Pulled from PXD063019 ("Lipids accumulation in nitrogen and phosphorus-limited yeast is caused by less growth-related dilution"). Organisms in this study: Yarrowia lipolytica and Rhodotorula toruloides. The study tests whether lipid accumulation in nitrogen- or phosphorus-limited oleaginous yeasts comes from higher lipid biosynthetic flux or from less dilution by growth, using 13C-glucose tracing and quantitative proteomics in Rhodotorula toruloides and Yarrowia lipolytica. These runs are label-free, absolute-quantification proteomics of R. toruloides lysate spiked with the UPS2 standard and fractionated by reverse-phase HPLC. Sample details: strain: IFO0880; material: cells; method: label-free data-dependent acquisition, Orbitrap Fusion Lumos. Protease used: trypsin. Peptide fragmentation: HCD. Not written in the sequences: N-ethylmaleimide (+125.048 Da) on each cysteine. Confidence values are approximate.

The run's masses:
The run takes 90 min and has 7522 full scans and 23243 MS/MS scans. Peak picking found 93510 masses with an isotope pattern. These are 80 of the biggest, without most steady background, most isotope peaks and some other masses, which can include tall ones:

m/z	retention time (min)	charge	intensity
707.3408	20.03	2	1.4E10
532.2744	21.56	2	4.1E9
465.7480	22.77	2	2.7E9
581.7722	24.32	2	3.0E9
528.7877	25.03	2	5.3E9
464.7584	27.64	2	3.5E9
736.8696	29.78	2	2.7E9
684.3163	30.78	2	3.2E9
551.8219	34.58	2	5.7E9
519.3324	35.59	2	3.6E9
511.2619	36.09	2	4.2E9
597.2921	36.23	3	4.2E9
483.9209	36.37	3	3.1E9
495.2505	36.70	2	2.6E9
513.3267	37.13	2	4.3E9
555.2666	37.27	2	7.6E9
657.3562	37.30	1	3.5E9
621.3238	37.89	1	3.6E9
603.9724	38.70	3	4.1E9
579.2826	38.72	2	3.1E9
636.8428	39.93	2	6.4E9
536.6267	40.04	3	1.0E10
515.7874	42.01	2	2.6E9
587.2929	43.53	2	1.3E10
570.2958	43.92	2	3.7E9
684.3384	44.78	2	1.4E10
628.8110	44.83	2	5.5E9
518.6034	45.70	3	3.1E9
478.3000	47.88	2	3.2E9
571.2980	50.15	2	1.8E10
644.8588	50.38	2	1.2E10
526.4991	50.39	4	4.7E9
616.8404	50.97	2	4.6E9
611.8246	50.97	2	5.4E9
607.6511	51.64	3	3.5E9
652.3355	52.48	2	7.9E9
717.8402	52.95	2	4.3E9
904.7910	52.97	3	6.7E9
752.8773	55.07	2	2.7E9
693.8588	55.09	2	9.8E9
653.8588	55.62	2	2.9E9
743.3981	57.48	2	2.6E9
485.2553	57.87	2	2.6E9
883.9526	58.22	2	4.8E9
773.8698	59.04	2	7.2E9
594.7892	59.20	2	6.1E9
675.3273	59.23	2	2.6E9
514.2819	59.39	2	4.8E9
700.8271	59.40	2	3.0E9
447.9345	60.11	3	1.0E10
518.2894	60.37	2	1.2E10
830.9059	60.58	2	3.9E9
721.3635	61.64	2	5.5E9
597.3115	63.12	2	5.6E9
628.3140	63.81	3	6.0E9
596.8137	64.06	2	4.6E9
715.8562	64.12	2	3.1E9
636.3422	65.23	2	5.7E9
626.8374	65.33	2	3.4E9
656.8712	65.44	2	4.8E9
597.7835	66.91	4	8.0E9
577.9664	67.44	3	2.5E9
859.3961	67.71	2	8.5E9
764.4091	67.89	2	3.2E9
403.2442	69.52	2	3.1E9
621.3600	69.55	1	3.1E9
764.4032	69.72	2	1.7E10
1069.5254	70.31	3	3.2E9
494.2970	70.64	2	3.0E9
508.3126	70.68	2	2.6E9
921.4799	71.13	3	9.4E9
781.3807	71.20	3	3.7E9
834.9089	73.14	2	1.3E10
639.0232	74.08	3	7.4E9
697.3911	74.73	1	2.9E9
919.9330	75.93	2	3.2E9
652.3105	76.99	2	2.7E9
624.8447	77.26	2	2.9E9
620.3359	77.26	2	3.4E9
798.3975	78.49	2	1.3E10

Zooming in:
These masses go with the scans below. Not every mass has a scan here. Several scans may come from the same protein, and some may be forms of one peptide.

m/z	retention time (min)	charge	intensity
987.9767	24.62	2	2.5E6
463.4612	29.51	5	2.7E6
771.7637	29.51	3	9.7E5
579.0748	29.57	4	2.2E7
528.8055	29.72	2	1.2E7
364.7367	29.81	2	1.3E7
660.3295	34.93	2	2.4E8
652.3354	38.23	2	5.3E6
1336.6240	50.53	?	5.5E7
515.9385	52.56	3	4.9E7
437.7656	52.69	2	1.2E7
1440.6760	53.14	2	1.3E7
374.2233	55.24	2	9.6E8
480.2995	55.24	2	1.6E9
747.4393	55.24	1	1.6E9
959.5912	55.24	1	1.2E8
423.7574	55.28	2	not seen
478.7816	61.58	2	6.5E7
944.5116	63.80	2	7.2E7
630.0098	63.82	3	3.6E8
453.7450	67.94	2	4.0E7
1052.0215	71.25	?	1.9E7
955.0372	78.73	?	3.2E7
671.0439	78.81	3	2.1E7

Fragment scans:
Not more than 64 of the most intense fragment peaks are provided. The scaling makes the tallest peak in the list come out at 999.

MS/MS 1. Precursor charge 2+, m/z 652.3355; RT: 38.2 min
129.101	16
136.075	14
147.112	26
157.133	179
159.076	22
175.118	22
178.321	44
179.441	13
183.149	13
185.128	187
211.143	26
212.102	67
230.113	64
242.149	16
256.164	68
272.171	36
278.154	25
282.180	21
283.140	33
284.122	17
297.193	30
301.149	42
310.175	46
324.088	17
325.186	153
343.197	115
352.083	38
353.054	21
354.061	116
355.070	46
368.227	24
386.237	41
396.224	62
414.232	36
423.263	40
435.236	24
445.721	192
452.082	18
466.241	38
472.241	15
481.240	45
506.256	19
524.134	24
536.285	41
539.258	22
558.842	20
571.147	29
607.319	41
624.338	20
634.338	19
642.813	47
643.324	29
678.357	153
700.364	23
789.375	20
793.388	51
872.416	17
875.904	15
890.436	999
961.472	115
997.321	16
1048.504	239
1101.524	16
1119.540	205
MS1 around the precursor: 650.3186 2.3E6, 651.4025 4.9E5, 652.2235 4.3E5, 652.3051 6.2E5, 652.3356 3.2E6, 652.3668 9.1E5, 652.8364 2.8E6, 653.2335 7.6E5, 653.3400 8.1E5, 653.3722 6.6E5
Matched peaks: y1 +R (175.118) | y2 +P (272.171) | y3 +Y (435.236) | y4 +T (536.285) | y5 +A (607.319) | y6 +A (678.357) | y7 +D (793.388) | y8 +P (890.436) | y8++ (445.721) | y9 +A (961.472) | y9++ (481.240) | y10 +S (1048.504) | y11 +A (1119.540) | b2 +AL (185.128) | b3 +A (256.164) | b4 +S (343.197) | b5 +A (414.232) | y8-H2O (872.416) | y9-H2O++ (472.241) | y11-H2O (1101.524) | b4-H2O (325.186) | b5-H2O (396.224) | a2 (157.133) | a5 (386.237) | p-H2O++ (643.324) | internal-AS (159.076) | internal-ASA-H2O (212.102) | internal-ASA (230.113) | internal-APD (284.122) | Imm-Y (136.075)
Potential peptides:
1) ALASAPDAATYPR (0.99)
Protein: Elongation factor 1-beta (FGENESH: predicted gene_11.260, A0A0K3CLT6)

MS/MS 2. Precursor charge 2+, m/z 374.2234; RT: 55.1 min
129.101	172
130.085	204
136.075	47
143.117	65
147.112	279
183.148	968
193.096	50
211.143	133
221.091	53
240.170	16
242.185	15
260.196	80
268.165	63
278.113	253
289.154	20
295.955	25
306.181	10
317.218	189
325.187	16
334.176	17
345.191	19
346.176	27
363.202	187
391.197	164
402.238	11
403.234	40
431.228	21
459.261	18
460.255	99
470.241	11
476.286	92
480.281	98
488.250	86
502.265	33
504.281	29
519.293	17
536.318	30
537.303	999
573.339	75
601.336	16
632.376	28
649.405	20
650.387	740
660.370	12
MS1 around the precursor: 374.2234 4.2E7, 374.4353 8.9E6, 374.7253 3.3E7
Matched peaks: y1 +K (147.112) | y2 +I (260.196) | y3 +G (317.218) | y4 +Y (480.281) | y5 +G (537.303) | y6 +I (650.387) | b2 +PI (211.143) | b3 +G (268.165) | b4 +Y (431.228) | b5 +G (488.250) | b6 +I (601.336) | y1-H2O (129.101) | y1-NH3 (130.085) | y2-H2O (242.185) | b5-H2O (470.241) | a2 (183.148) | a3 (240.170) | a4 (403.234) | a5 (460.255) | a6 (573.339) | internal-GY-CO (193.096) | internal-GY (221.091) | internal-GYG (278.113) | internal-IGY (334.176) | internal-IGYG (391.197) | Imm-Y (136.075)
Potential peptides:
1) PIGYGIK (0.99)
Protein: Elongation factor 1-beta (FGENESH: predicted gene_11.260, A0A0K3CLT6)

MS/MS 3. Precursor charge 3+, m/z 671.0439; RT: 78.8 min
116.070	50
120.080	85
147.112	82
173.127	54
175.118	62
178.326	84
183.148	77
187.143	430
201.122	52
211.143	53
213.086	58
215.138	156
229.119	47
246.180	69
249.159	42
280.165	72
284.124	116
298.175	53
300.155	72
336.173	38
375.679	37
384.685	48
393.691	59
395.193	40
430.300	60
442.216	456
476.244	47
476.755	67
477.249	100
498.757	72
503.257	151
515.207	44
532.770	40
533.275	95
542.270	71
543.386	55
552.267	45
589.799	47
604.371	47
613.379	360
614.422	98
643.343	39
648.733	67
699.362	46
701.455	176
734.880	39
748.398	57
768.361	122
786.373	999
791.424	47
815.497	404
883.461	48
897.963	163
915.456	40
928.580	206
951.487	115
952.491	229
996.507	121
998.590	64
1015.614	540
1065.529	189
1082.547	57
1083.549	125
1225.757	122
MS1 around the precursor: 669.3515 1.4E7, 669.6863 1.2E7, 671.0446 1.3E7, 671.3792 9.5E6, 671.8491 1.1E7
Matched peaks: y1 +K (147.112) | y2 +V (246.180) | y4 +AL (430.300) | y5 +L (543.386) | y6 +A (614.422) | y7 +S (701.455) | y8 +N (815.497) | y9 +L (928.580) | y10 +S (1015.614) | y12 +PL (1225.757) | y12++ (613.379) | b5 (503.257) | b7++ +PA (336.173) | b8 +D (786.373) | b8++ (393.691) | b9++ +P (442.216) | b10 +L (996.507) | b10++ (498.757) | b11 +S (1083.549) | b11++ (542.270) | b14++ +LNS (699.362) | b15++ +A (734.880) | b16++ +L (791.424) | b18++ +AL (883.461) | y10-NH3 (998.590) | y12-H2O++ (604.371) | b8-H2O (768.361) | b8-H2O++ (384.685) | b11-H2O (1065.529) | b11-H2O++ (533.275) | internal-LS-CO (173.127) | internal-PL-CO (183.148) | internal-LS (201.122) | internal-PL (211.143) | internal-DP (213.086) | internal-PLS-H2O (280.165) | internal-PAD (284.124) | internal-PLS (298.175)
Potential peptides:
1) RATSSPADPLSLNSALALVK (0.99)
Protein: BY PROTMAP: gi|472584402|gb|EMS21996.1| DNA/RNA helicase, DEAD/DEAH box type [Rhodosporidium toruloides NP11] gi|647395260|emb|CDR36546.1| RHTO0S02e03576g1_1 [Rhodosporidium toruloides] (FGENESH: predicted gene_8.401, A0A0K3CJH8)

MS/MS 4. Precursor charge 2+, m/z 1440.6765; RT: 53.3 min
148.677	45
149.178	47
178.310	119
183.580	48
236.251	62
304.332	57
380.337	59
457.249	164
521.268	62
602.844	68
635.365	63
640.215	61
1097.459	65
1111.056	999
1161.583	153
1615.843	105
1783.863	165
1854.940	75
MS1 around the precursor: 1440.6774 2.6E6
Matched peaks: y4 (457.249) | y18 (1783.863) | y19 +A (1854.940) | y23++ (1111.056) | y24++ +T (1161.583) | b11 (1097.459)
Potential peptides:
1) DDEAQTPPATAPAPSTTATATLEADPNAR (0.60)
Protein: Conserved oligomeric Golgi complex subunit 4 (AAT19DRAFT_8954, A0A2T0AIQ0), if the peptide is right

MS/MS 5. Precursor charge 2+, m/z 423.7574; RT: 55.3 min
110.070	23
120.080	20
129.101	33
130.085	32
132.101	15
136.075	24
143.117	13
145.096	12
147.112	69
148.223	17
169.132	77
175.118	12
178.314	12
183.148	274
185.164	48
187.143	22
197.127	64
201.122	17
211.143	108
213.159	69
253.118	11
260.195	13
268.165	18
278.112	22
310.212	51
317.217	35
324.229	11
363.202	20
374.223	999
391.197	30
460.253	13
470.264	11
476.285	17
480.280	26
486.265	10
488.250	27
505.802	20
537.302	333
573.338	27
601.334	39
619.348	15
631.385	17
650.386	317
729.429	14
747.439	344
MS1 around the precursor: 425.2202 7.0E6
Relative to scan 2, this peptide measures about 99.07 Da heavier. Recurring here: that scan's y1, y2, y3, y4, y5 and y6. Moved by the same mass: that scan's b2 to 310.212 (b3 here).
Matched peaks: y1 +K (147.112) | y2 +I (260.195) | y3 +G (317.217) | y4 +Y (480.280) | y5 +G (537.302) | y6 +I (650.386) | y7 +P (747.439) | y7++ (374.223) | b2 +VP (197.127) | b3 +I (310.212) | y1-H2O (129.101) | y1-NH3 (130.085) | a2 (169.132) | internal-PI-CO (183.148) | internal-PI (211.143) | internal-PIG (268.165) | internal-GYG (278.112) | internal-IGYG (391.197) | internal-PIGYG (488.250) | internal-PIGYGI (601.334) | Imm-Y (136.075)
Potential peptides:
1) VPIGYGIK (0.99)
Protein: Elongation factor 1-beta (FGENESH: predicted gene_11.260, A0A0K3CLT6)

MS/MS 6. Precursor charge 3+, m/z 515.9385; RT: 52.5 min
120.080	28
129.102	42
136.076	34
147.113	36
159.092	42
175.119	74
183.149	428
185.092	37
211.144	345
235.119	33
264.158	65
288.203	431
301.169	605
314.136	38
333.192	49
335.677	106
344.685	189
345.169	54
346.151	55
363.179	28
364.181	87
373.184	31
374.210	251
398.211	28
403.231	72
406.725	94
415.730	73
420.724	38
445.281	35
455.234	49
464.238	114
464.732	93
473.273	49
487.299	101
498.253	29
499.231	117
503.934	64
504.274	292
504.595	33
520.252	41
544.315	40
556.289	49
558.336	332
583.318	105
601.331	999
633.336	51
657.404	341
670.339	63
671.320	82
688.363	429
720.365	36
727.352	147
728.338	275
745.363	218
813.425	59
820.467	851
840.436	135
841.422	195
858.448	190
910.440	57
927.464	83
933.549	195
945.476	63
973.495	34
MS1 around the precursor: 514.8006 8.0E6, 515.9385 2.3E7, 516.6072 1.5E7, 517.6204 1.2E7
Matched peaks: y1 +R (175.119) | y2 +L (288.203) | y3 +D (403.231) | y4 +T (504.274) | y5 +P (601.331) | y5++ (301.169) | y6 +S (688.363) | y6++ (344.685) | y9 +DGL (973.495) | b3 +QPH (363.179) | b7 (745.363) | b7++ (373.184) | b8 +L (858.448) | b9 +S (945.476) | y5-H2O (583.318) | y6-H2O++ (335.677) | b3-H2O (345.169) | b3-NH3 (346.151) | b5-NH3 (556.289) | b6-NH3 (671.320) | b7-H2O (727.352) | b7-NH3 (728.338) | b7-H2O++ (364.181) | b8-H2O (840.436) | b8-NH3 (841.422) | b8-H2O++ (420.724) | b9-H2O (927.464) | b9-H2O++ (464.238) | b9-NH3++ (464.732) | internal-PL-CO (183.149) | internal-SP (185.092) | internal-PL (211.144) | internal-PH (235.119) | internal-PTD (314.136)
Potential peptides:
1) QPHPLDGLSPTDLR (0.99)
Protein: Chromatin modification-related protein EAF6 (RHTO0S_01e05864g, A0A061ADW2)

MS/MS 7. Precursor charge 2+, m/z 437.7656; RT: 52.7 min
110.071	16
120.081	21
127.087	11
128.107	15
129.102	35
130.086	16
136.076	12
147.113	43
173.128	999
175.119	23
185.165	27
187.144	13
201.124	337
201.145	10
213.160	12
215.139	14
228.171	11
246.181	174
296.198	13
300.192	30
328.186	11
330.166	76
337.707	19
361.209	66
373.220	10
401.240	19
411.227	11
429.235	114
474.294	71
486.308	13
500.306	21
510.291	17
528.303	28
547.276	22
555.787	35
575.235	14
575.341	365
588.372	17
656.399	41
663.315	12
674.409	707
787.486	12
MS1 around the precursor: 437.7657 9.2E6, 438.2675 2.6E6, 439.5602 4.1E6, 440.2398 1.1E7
Matched peaks: y1 +K (147.113) | y2 +V (246.181) | y3 +D (361.209) | y4 +L (474.294) | y5 +T (575.341) | y6 +V (674.409) | y6++ (337.707) | y7 +L (787.486) | b2 +SL (201.124) | b3 +V (300.192) | b4 +T (401.240) | y1-H2O (129.102) | y1-NH3 (130.086) | y2-H2O (228.171) | y6-H2O (656.399) | a2 (173.128) | internal-LV-CO (185.165) | internal-TL-CO (187.144) | internal-LV (213.160) | internal-TL (215.139) | internal-LDV (328.186) | internal-TLD (330.166) | internal-VTLD (429.235)
Potential peptides:
1) SLVTLDVK (0.95)
2) SIVTLDVK (0.05)
The I/L forms fit the peaks equally well.
Protein: Elongation factor 1-beta (FGENESH: predicted gene_11.260, A0A0K3CLT6)

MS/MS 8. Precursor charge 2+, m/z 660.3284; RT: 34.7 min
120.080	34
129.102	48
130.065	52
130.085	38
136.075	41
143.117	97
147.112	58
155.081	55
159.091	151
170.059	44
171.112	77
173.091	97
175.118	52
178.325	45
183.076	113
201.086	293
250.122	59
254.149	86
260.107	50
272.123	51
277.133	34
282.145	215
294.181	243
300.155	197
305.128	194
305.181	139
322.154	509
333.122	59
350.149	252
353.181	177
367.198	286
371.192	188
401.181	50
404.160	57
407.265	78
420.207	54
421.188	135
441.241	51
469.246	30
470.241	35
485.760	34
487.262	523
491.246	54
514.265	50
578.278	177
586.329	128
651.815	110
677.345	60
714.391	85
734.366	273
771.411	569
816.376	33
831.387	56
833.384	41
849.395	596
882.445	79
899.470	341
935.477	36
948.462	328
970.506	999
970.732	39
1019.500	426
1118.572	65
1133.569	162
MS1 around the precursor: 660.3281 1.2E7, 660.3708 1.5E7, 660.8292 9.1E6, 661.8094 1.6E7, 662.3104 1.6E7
Matched peaks: y1 +R (175.118) | y5 (487.262) | y6 +V (586.329) | y7 +Q (714.391) | y8 +G (771.411) | y9 +Q (899.470) | y10 +A (970.506) | y10++ (485.760) | y11 +Y (1133.569) | b2 +WY (350.149) | b3 +A (421.188) | y5-H2O (469.246) | y5-NH3 (470.241) | y9-NH3 (882.445) | b7-NH3 (816.376) | a2 (322.154) | p-NH3++ (651.815) | Imm-Y (136.075) | Imm-W (159.091)
Potential peptides:
1) WYAQGQVPAGSR (0.99)
Protein: PB1 domain-containing protein (AAT19DRAFT_8772, A0A2T0AI84)
Another precursor seems to contribute: EAVAVDGVSADGTK, charge 2, m/z 659.83; its peaks: y1 (147.112) | b2 (201.086) | b3 (300.155) | y3 (305.181) | b4 (371.192) | y4 (420.207) | y5 (491.246) | y6 (578.278) | y7 (677.345) | y8 (734.366) | y9 (849.395) | y10 (948.462) | y11 (1019.500) | y12 (1118.572)

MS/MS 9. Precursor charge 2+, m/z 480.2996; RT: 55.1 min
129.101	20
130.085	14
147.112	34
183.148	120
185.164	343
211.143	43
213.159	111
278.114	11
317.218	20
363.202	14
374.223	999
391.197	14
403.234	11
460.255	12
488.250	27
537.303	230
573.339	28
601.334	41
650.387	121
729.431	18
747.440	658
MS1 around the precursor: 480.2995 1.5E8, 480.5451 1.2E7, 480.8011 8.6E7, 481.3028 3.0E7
Relative to scan 5, this peptide measures about 113.08 Da heavier. Recurring here: that scan's y1, y3, y5, y6, y7 and y7++.
Matched peaks: y1 +K (147.112) | y3 +GI (317.218) | y5 +GY (537.303) | y6 +I (650.387) | y7 +P (747.440) | y7++ (374.223) | b2 +LV (213.159) | y1-H2O (129.101) | y1-NH3 (130.085) | a2 (185.164) | internal-PI-CO (183.148) | internal-PI (211.143) | internal-GYG (278.114) | internal-IGYG (391.197) | internal-PIGYG (488.250) | internal-PIGYGI (601.334)
Potential peptides:
1) LVPIGYGIK (0.99)
Protein: Elongation factor 1-beta (FGENESH: predicted gene_11.260, A0A0K3CLT6)

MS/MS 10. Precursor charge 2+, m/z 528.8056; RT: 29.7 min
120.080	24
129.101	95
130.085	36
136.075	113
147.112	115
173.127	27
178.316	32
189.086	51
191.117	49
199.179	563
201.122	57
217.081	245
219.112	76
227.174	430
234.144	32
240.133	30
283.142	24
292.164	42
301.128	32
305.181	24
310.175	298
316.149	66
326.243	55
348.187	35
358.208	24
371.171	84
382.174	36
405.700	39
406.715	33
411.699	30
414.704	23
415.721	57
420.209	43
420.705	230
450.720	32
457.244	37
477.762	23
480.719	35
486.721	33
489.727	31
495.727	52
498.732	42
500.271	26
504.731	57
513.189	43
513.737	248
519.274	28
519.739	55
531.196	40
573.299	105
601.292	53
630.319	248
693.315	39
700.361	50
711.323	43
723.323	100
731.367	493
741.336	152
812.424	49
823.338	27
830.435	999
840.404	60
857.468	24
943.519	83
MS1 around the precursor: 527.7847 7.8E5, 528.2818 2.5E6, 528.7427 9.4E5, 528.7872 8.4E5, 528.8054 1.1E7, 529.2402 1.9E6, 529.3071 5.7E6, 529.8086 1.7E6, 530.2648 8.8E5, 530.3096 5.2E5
Matched peaks: y1 +K (147.112) | y4 +GSG (348.187) | y6 +PQ (573.299) | y7 +G (630.319) | y8 +T (731.367) | y9 +V (830.435) | y9++ (415.721) | y10 +I (943.519) | b2 +II (227.174) | b3 +V (326.243) | y1-H2O (129.101) | y1-NH3 (130.085) | y9-H2O (812.424) | y9-H2O++ (406.715) | a2 (199.179) | internal-VT-CO (173.127) | internal-VT (201.122) | internal-GPQ (283.142)
Potential peptides:
1) IIVTGPQGSGK (0.99)
Protein: Mitochondrial escape protein 2 (FGENESH: predicted gene_4.71, A0A0K3C9K6)

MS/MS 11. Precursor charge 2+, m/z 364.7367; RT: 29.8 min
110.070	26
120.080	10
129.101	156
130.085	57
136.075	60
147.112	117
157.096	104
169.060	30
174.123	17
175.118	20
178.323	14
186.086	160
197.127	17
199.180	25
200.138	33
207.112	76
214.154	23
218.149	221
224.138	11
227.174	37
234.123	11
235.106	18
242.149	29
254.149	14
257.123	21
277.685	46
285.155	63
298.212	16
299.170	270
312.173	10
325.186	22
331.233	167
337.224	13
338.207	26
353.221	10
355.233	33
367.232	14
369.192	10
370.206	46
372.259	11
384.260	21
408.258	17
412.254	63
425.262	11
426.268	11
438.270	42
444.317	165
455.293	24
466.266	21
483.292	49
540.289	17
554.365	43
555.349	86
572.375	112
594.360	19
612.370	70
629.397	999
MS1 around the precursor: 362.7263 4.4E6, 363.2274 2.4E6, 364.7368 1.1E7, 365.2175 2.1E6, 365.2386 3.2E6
Matched peaks: y1 +K (147.112) | y2 +A (218.149) | y3 +L (331.233) | y4 +L (444.317) | y5 +Q (572.375) | y6 +G (629.397) | b2 +VG (157.096) | b3 +Q (285.155) | y1-NH3 (130.085) | y2-H2O (200.138) | y5-NH3 (555.349) | y6-NH3 (612.370) | a2 (129.101) | internal-GQ (186.086) | internal-LL-CO (199.180) | internal-QL-CO (214.154) | internal-LL (227.174) | internal-QL (242.149) | internal-LLA (298.212) | internal-GQL (299.170) | internal-QLL (355.233) | internal-GQLL (412.254) | internal-QLLA (426.268)
Potential peptides:
1) VGQLLAK (0.99)
Protein: Mitochondrial escape protein 2 (FGENESH: predicted gene_4.71, A0A0K3C9K6)

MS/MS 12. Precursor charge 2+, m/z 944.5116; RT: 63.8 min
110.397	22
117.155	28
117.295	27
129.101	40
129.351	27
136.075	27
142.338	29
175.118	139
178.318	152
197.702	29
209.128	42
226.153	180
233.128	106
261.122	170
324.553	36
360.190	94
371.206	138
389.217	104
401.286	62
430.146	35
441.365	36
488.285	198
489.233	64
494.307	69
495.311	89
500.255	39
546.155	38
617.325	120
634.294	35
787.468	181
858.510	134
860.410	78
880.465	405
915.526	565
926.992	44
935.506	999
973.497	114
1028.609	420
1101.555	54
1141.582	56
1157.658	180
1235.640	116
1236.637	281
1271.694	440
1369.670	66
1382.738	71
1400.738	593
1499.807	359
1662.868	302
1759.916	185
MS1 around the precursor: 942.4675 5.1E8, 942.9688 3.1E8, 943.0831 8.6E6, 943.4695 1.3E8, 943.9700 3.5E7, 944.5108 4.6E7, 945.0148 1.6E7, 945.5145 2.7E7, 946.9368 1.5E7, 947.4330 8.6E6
Matched peaks: y1 +R (175.118) | y3 +LL (401.286) | y7 (787.468) | y8 +A (858.510) | y9 +G (915.526) | y10 +L (1028.609) | y11 +E (1157.658) | y12 +N (1271.694) | y13 +E (1400.738) | y14 +V (1499.807) | y15 +Y (1662.868) | y16 +P (1759.916) | y16++ (880.465) | b2 +KP (226.153) | b3 +Y (389.217) | b4 +V (488.285) | b5 +E (617.325) | b7 +NE (860.410) | b8 +L (973.497) | b10 +GA (1101.555) | y13-H2O (1382.738) | b2-NH3 (209.128) | b3-H2O (371.206) | p-H2O++ (935.506) | internal-PY-CO (233.128) | internal-PY (261.122) | internal-PYV (360.190) | internal-PYVE (489.233) | Imm-Y (136.075)
Potential peptides:
1) KPYVENELGAGTVELLR (0.99)
Protein: D-lactate dehydrogenase (cytochrome) (AAT19DRAFT_13328, A0A2T0AE67)

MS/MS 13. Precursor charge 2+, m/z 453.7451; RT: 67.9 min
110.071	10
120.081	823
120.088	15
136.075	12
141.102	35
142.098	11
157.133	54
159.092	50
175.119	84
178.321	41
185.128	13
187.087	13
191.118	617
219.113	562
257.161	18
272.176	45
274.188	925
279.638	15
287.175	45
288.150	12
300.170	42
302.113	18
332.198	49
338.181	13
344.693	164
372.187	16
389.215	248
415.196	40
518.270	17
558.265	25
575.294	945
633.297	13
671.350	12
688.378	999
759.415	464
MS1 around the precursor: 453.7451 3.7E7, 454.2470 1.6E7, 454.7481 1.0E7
Matched peaks: y1 +R (175.119) | y2 +V (274.188) | y3 +D (389.215) | y4 +W (575.294) | y4++ (288.150) | y5 +I (688.378) | y5++ (344.693) | y6 +A (759.415) | b2 +FA (219.113) | b3 +I (332.198) | b5 +WD (633.297) | y2-NH3 (257.161) | y3-NH3 (372.187) | y4-NH3 (558.265) | y4-NH3++ (279.638) | y5-NH3 (671.350) | a2 (191.118) | internal-AI-CO (157.133) | internal-AI (185.128) | internal-IW-CO (272.176) | internal-IW (300.170) | internal-WD (302.113) | internal-IWD (415.196) | Imm-F (120.081) | Imm-W (159.092)
Potential peptides:
1) FAIWDVR (0.99)
Protein: Mitochondrial escape protein 2 (FGENESH: predicted gene_4.71, A0A0K3C9K6)

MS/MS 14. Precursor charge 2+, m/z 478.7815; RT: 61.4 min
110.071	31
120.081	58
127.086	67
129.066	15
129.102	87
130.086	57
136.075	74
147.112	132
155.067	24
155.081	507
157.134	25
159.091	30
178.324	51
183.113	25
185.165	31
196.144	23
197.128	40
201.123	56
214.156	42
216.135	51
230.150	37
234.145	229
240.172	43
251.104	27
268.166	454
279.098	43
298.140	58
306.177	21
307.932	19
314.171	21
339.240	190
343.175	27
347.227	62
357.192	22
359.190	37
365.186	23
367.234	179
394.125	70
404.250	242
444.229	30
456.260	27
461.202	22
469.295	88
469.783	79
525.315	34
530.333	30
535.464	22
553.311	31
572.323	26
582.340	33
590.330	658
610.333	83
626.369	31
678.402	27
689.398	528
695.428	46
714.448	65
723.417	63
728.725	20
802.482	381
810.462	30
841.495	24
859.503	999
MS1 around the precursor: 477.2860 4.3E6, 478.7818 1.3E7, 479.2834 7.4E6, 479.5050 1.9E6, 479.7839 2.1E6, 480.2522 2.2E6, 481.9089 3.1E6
Matched peaks: y1 +K (147.112) | y2 +S (234.145) | y3 +L (347.227) | y4 +G (404.250) | y5 +W (590.330) | y6 +V (689.398) | y7 +L (802.482) | y8 +G (859.503) | b2 +PG (155.081) | b3 +L (268.166) | b4 +V (367.234) | b5 +W (553.311) | b6 +G (610.333) | b7 +L (723.417) | y1-H2O (129.102) | y1-NH3 (130.086) | y2-H2O (216.135) | y5-H2O (572.323) | y8-H2O (841.495) | a2 (127.086) | a3 (240.172) | a4 (339.240) | a5 (525.315) | a6 (582.340) | a7 (695.428) | internal-LS-H2O (183.113) | internal-LS (201.123) | internal-VWG (343.175) | internal-WGL (357.192) | internal-GLVW (456.260) | Imm-W (159.091)
Potential peptides:
1) PGLVWGLSK (0.99)
Protein: Elongation factor 1-beta (FGENESH: predicted gene_11.260, A0A0K3CLT6)

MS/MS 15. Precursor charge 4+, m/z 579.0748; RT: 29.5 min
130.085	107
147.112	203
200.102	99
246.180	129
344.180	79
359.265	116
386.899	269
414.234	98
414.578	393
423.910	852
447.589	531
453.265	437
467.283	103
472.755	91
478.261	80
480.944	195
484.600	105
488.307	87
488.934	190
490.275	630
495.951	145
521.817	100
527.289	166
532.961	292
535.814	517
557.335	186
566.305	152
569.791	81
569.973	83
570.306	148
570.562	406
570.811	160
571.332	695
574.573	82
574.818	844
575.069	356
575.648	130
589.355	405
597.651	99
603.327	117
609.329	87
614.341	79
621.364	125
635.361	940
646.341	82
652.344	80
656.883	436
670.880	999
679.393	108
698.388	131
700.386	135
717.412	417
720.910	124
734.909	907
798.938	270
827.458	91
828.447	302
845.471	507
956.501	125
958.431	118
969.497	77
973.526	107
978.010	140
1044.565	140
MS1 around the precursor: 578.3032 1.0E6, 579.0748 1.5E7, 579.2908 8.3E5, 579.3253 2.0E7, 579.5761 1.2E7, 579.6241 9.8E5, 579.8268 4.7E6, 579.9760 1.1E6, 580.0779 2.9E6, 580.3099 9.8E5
Matched peaks: y1 +K (147.112) | y2 +V (246.180) | y3 +L (359.265) | y4 +E (488.307) | y5 +T (589.355) | y6 +Q (717.412) | y7 +Q (845.471) | y8 +Q (973.526) | y9 +A (1044.565) | b8++ (467.283) | b9++ +H (535.814) | b10++ +A (571.332) | b11++ +Q (635.361) | b11+++ (423.910) | b12++ +A (670.880) | b12+++ (447.589) | b13++ +Q (734.909) | b13+++ (490.275) | b14++ +Q (798.938) | b14+++ (532.961) | b15+++ +Q (575.648) | b16+++ +T (609.329) | b17++ +E (978.010) | b17+++ (652.344) | y1-NH3 (130.085) | y6-NH3 (700.386) | y7-H2O (827.458) | y7-NH3 (828.447) | y7-H2O++ (414.234) | y8-NH3 (956.501) | y8-H2O++ (478.261) | b17-NH3++ (969.497) | p-H2O++++ (574.573) | p-NH3++++ (574.818) | internal-AQ (200.102) | internal-TEL (344.180) | p-NH3++++ 13C (575.069)
Potential peptides:
1) LPLRRPAEHAQAQQQTELVK (0.99)
Protein: FGENESH: predicted gene_9.344 protein (FGENESH: predicted gene_9.344, A0A0K3CKB7)

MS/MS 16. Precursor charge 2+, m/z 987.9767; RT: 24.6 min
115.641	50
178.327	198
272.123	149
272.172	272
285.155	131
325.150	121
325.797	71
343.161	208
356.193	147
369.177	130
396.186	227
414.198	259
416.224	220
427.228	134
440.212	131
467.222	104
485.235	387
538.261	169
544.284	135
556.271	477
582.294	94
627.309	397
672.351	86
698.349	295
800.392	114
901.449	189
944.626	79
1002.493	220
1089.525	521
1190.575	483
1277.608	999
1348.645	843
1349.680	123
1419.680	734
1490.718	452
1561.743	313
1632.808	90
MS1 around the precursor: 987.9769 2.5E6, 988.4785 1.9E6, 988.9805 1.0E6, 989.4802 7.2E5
Matched peaks: y2 +PR (272.172) | y4 +GS (416.224) | y5 +Q (544.284) | y7 +QQ (800.392) | y8 +T (901.449) | y9 +T (1002.493) | y10 +S (1089.525) | y11 +T (1190.575) | y12 +S (1277.608) | y13 +A (1348.645) | y14 +A (1419.680) | y15 +A (1490.718) | y16 +A (1561.743) | y17 +A (1632.808) | b3 +EAA (272.123) | b4 +A (343.161) | b5 +A (414.198) | b6 +A (485.235) | b7 +A (556.271) | b8 +A (627.309) | b9 +A (698.349) | b4-H2O (325.150) | b5-H2O (396.186) | b6-H2O (467.222) | b7-H2O (538.261) | internal-AAAA (285.155)
Potential peptides:
1) EAAAAAAAASTSTTQQQGSPR (0.99)
Protein: FGENESH: predicted gene_9.344 protein (FGENESH: predicted gene_9.344, A0A0K3CKB7)

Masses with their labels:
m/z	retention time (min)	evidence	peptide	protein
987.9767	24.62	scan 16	EAAAAAAAASTSTTQQQGSPR	FGENESH: predicted gene_9.344 protein (A0A0K3CKB7)
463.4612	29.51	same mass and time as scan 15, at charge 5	LPLRRPAEHAQAQQQTELVK	FGENESH: predicted gene_9.344 protein (A0A0K3CKB7)
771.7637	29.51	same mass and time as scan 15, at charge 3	LPLRRPAEHAQAQQQTELVK	FGENESH: predicted gene_9.344 protein (A0A0K3CKB7)
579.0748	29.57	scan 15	LPLRRPAEHAQAQQQTELVK	FGENESH: predicted gene_9.344 protein (A0A0K3CKB7)
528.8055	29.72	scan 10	IIVTGPQGSGK	Mitochondrial escape protein 2 (A0A0K3C9K6)
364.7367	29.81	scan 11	VGQLLAK	Mitochondrial escape protein 2 (A0A0K3C9K6)
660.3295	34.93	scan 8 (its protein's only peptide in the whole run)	WYAQGQVPAGSR	PB1 domain-containing protein (A0A2T0AI84) (rests on one peptide)
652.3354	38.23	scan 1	ALASAPDAATYPR	Elongation factor 1-beta (A0A0K3CLT6)
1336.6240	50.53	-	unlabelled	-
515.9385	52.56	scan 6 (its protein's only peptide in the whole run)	QPHPLDGLSPTDLR	Chromatin modification-related protein EAF6 (A0A061ADW2) (rests on one peptide)
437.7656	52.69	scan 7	SLVTLDVK	Elongation factor 1-beta (A0A0K3CLT6)
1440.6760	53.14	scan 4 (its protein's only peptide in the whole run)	DDEAQTPPATAPAPSTTATATLEADPNAR (uncertain)	Conserved oligomeric Golgi complex subunit 4 (A0A2T0AIQ0), if the peptide is right (rests on one peptide)
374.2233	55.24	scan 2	PIGYGIK	Elongation factor 1-beta (A0A0K3CLT6)
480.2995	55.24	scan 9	LVPIGYGIK	Elongation factor 1-beta (A0A0K3CLT6)
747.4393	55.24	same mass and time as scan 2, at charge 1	PIGYGIK	Elongation factor 1-beta (A0A0K3CLT6)
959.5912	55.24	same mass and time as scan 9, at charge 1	LVPIGYGIK	Elongation factor 1-beta (A0A0K3CLT6)
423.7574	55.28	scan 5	VPIGYGIK	Elongation factor 1-beta (A0A0K3CLT6)
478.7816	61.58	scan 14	PGLVWGLSK	Elongation factor 1-beta (A0A0K3CLT6)
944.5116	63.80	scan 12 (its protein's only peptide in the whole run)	KPYVENELGAGTVELLR	D-lactate dehydrogenase (cytochrome) (A0A2T0AE67) (rests on one peptide)
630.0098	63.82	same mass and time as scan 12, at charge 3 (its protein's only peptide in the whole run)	KPYVENELGAGTVELLR	D-lactate dehydrogenase (cytochrome) (A0A2T0AE67) (rests on one peptide)
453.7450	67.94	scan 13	FAIWDVR	Mitochondrial escape protein 2 (A0A0K3C9K6)
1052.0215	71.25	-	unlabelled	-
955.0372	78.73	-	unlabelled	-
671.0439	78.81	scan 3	RATSSPADPLSLNSALALVK	BY PROTMAP: gi|472584402|gb|EMS21996.1| DNA/RNA helicase, DEAD/DEAH box type [Rhodosporidium toruloides NP11] gi|647395260|emb|CDR36546.1| RHTO0S02e03576g1_1 [Rhodosporidium toruloides] (A0A0K3CJH8)

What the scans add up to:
- Scans 1, 2, 5, 7, 9 and 14: 6 peptides of Elongation factor 1-beta (FGENESH: predicted gene_11.260, A0A0K3CLT6). These scans cover residues 40-52, 139-146 and 167-184 of its 222 residues.
- Scans 10, 11 and 13: 3 peptides of Mitochondrial escape protein 2 (FGENESH: predicted gene_4.71, A0A0K3C9K6). These scans cover residues 1420-1426, 1752-1762 and 2254-2260 of its 2286 residues.
- Scans 15 and 16: 2 peptides of FGENESH: predicted gene_9.344 protein (FGENESH: predicted gene_9.344, A0A0K3CKB7). These scans cover residues 455-475 and 675-694 of its 741 residues.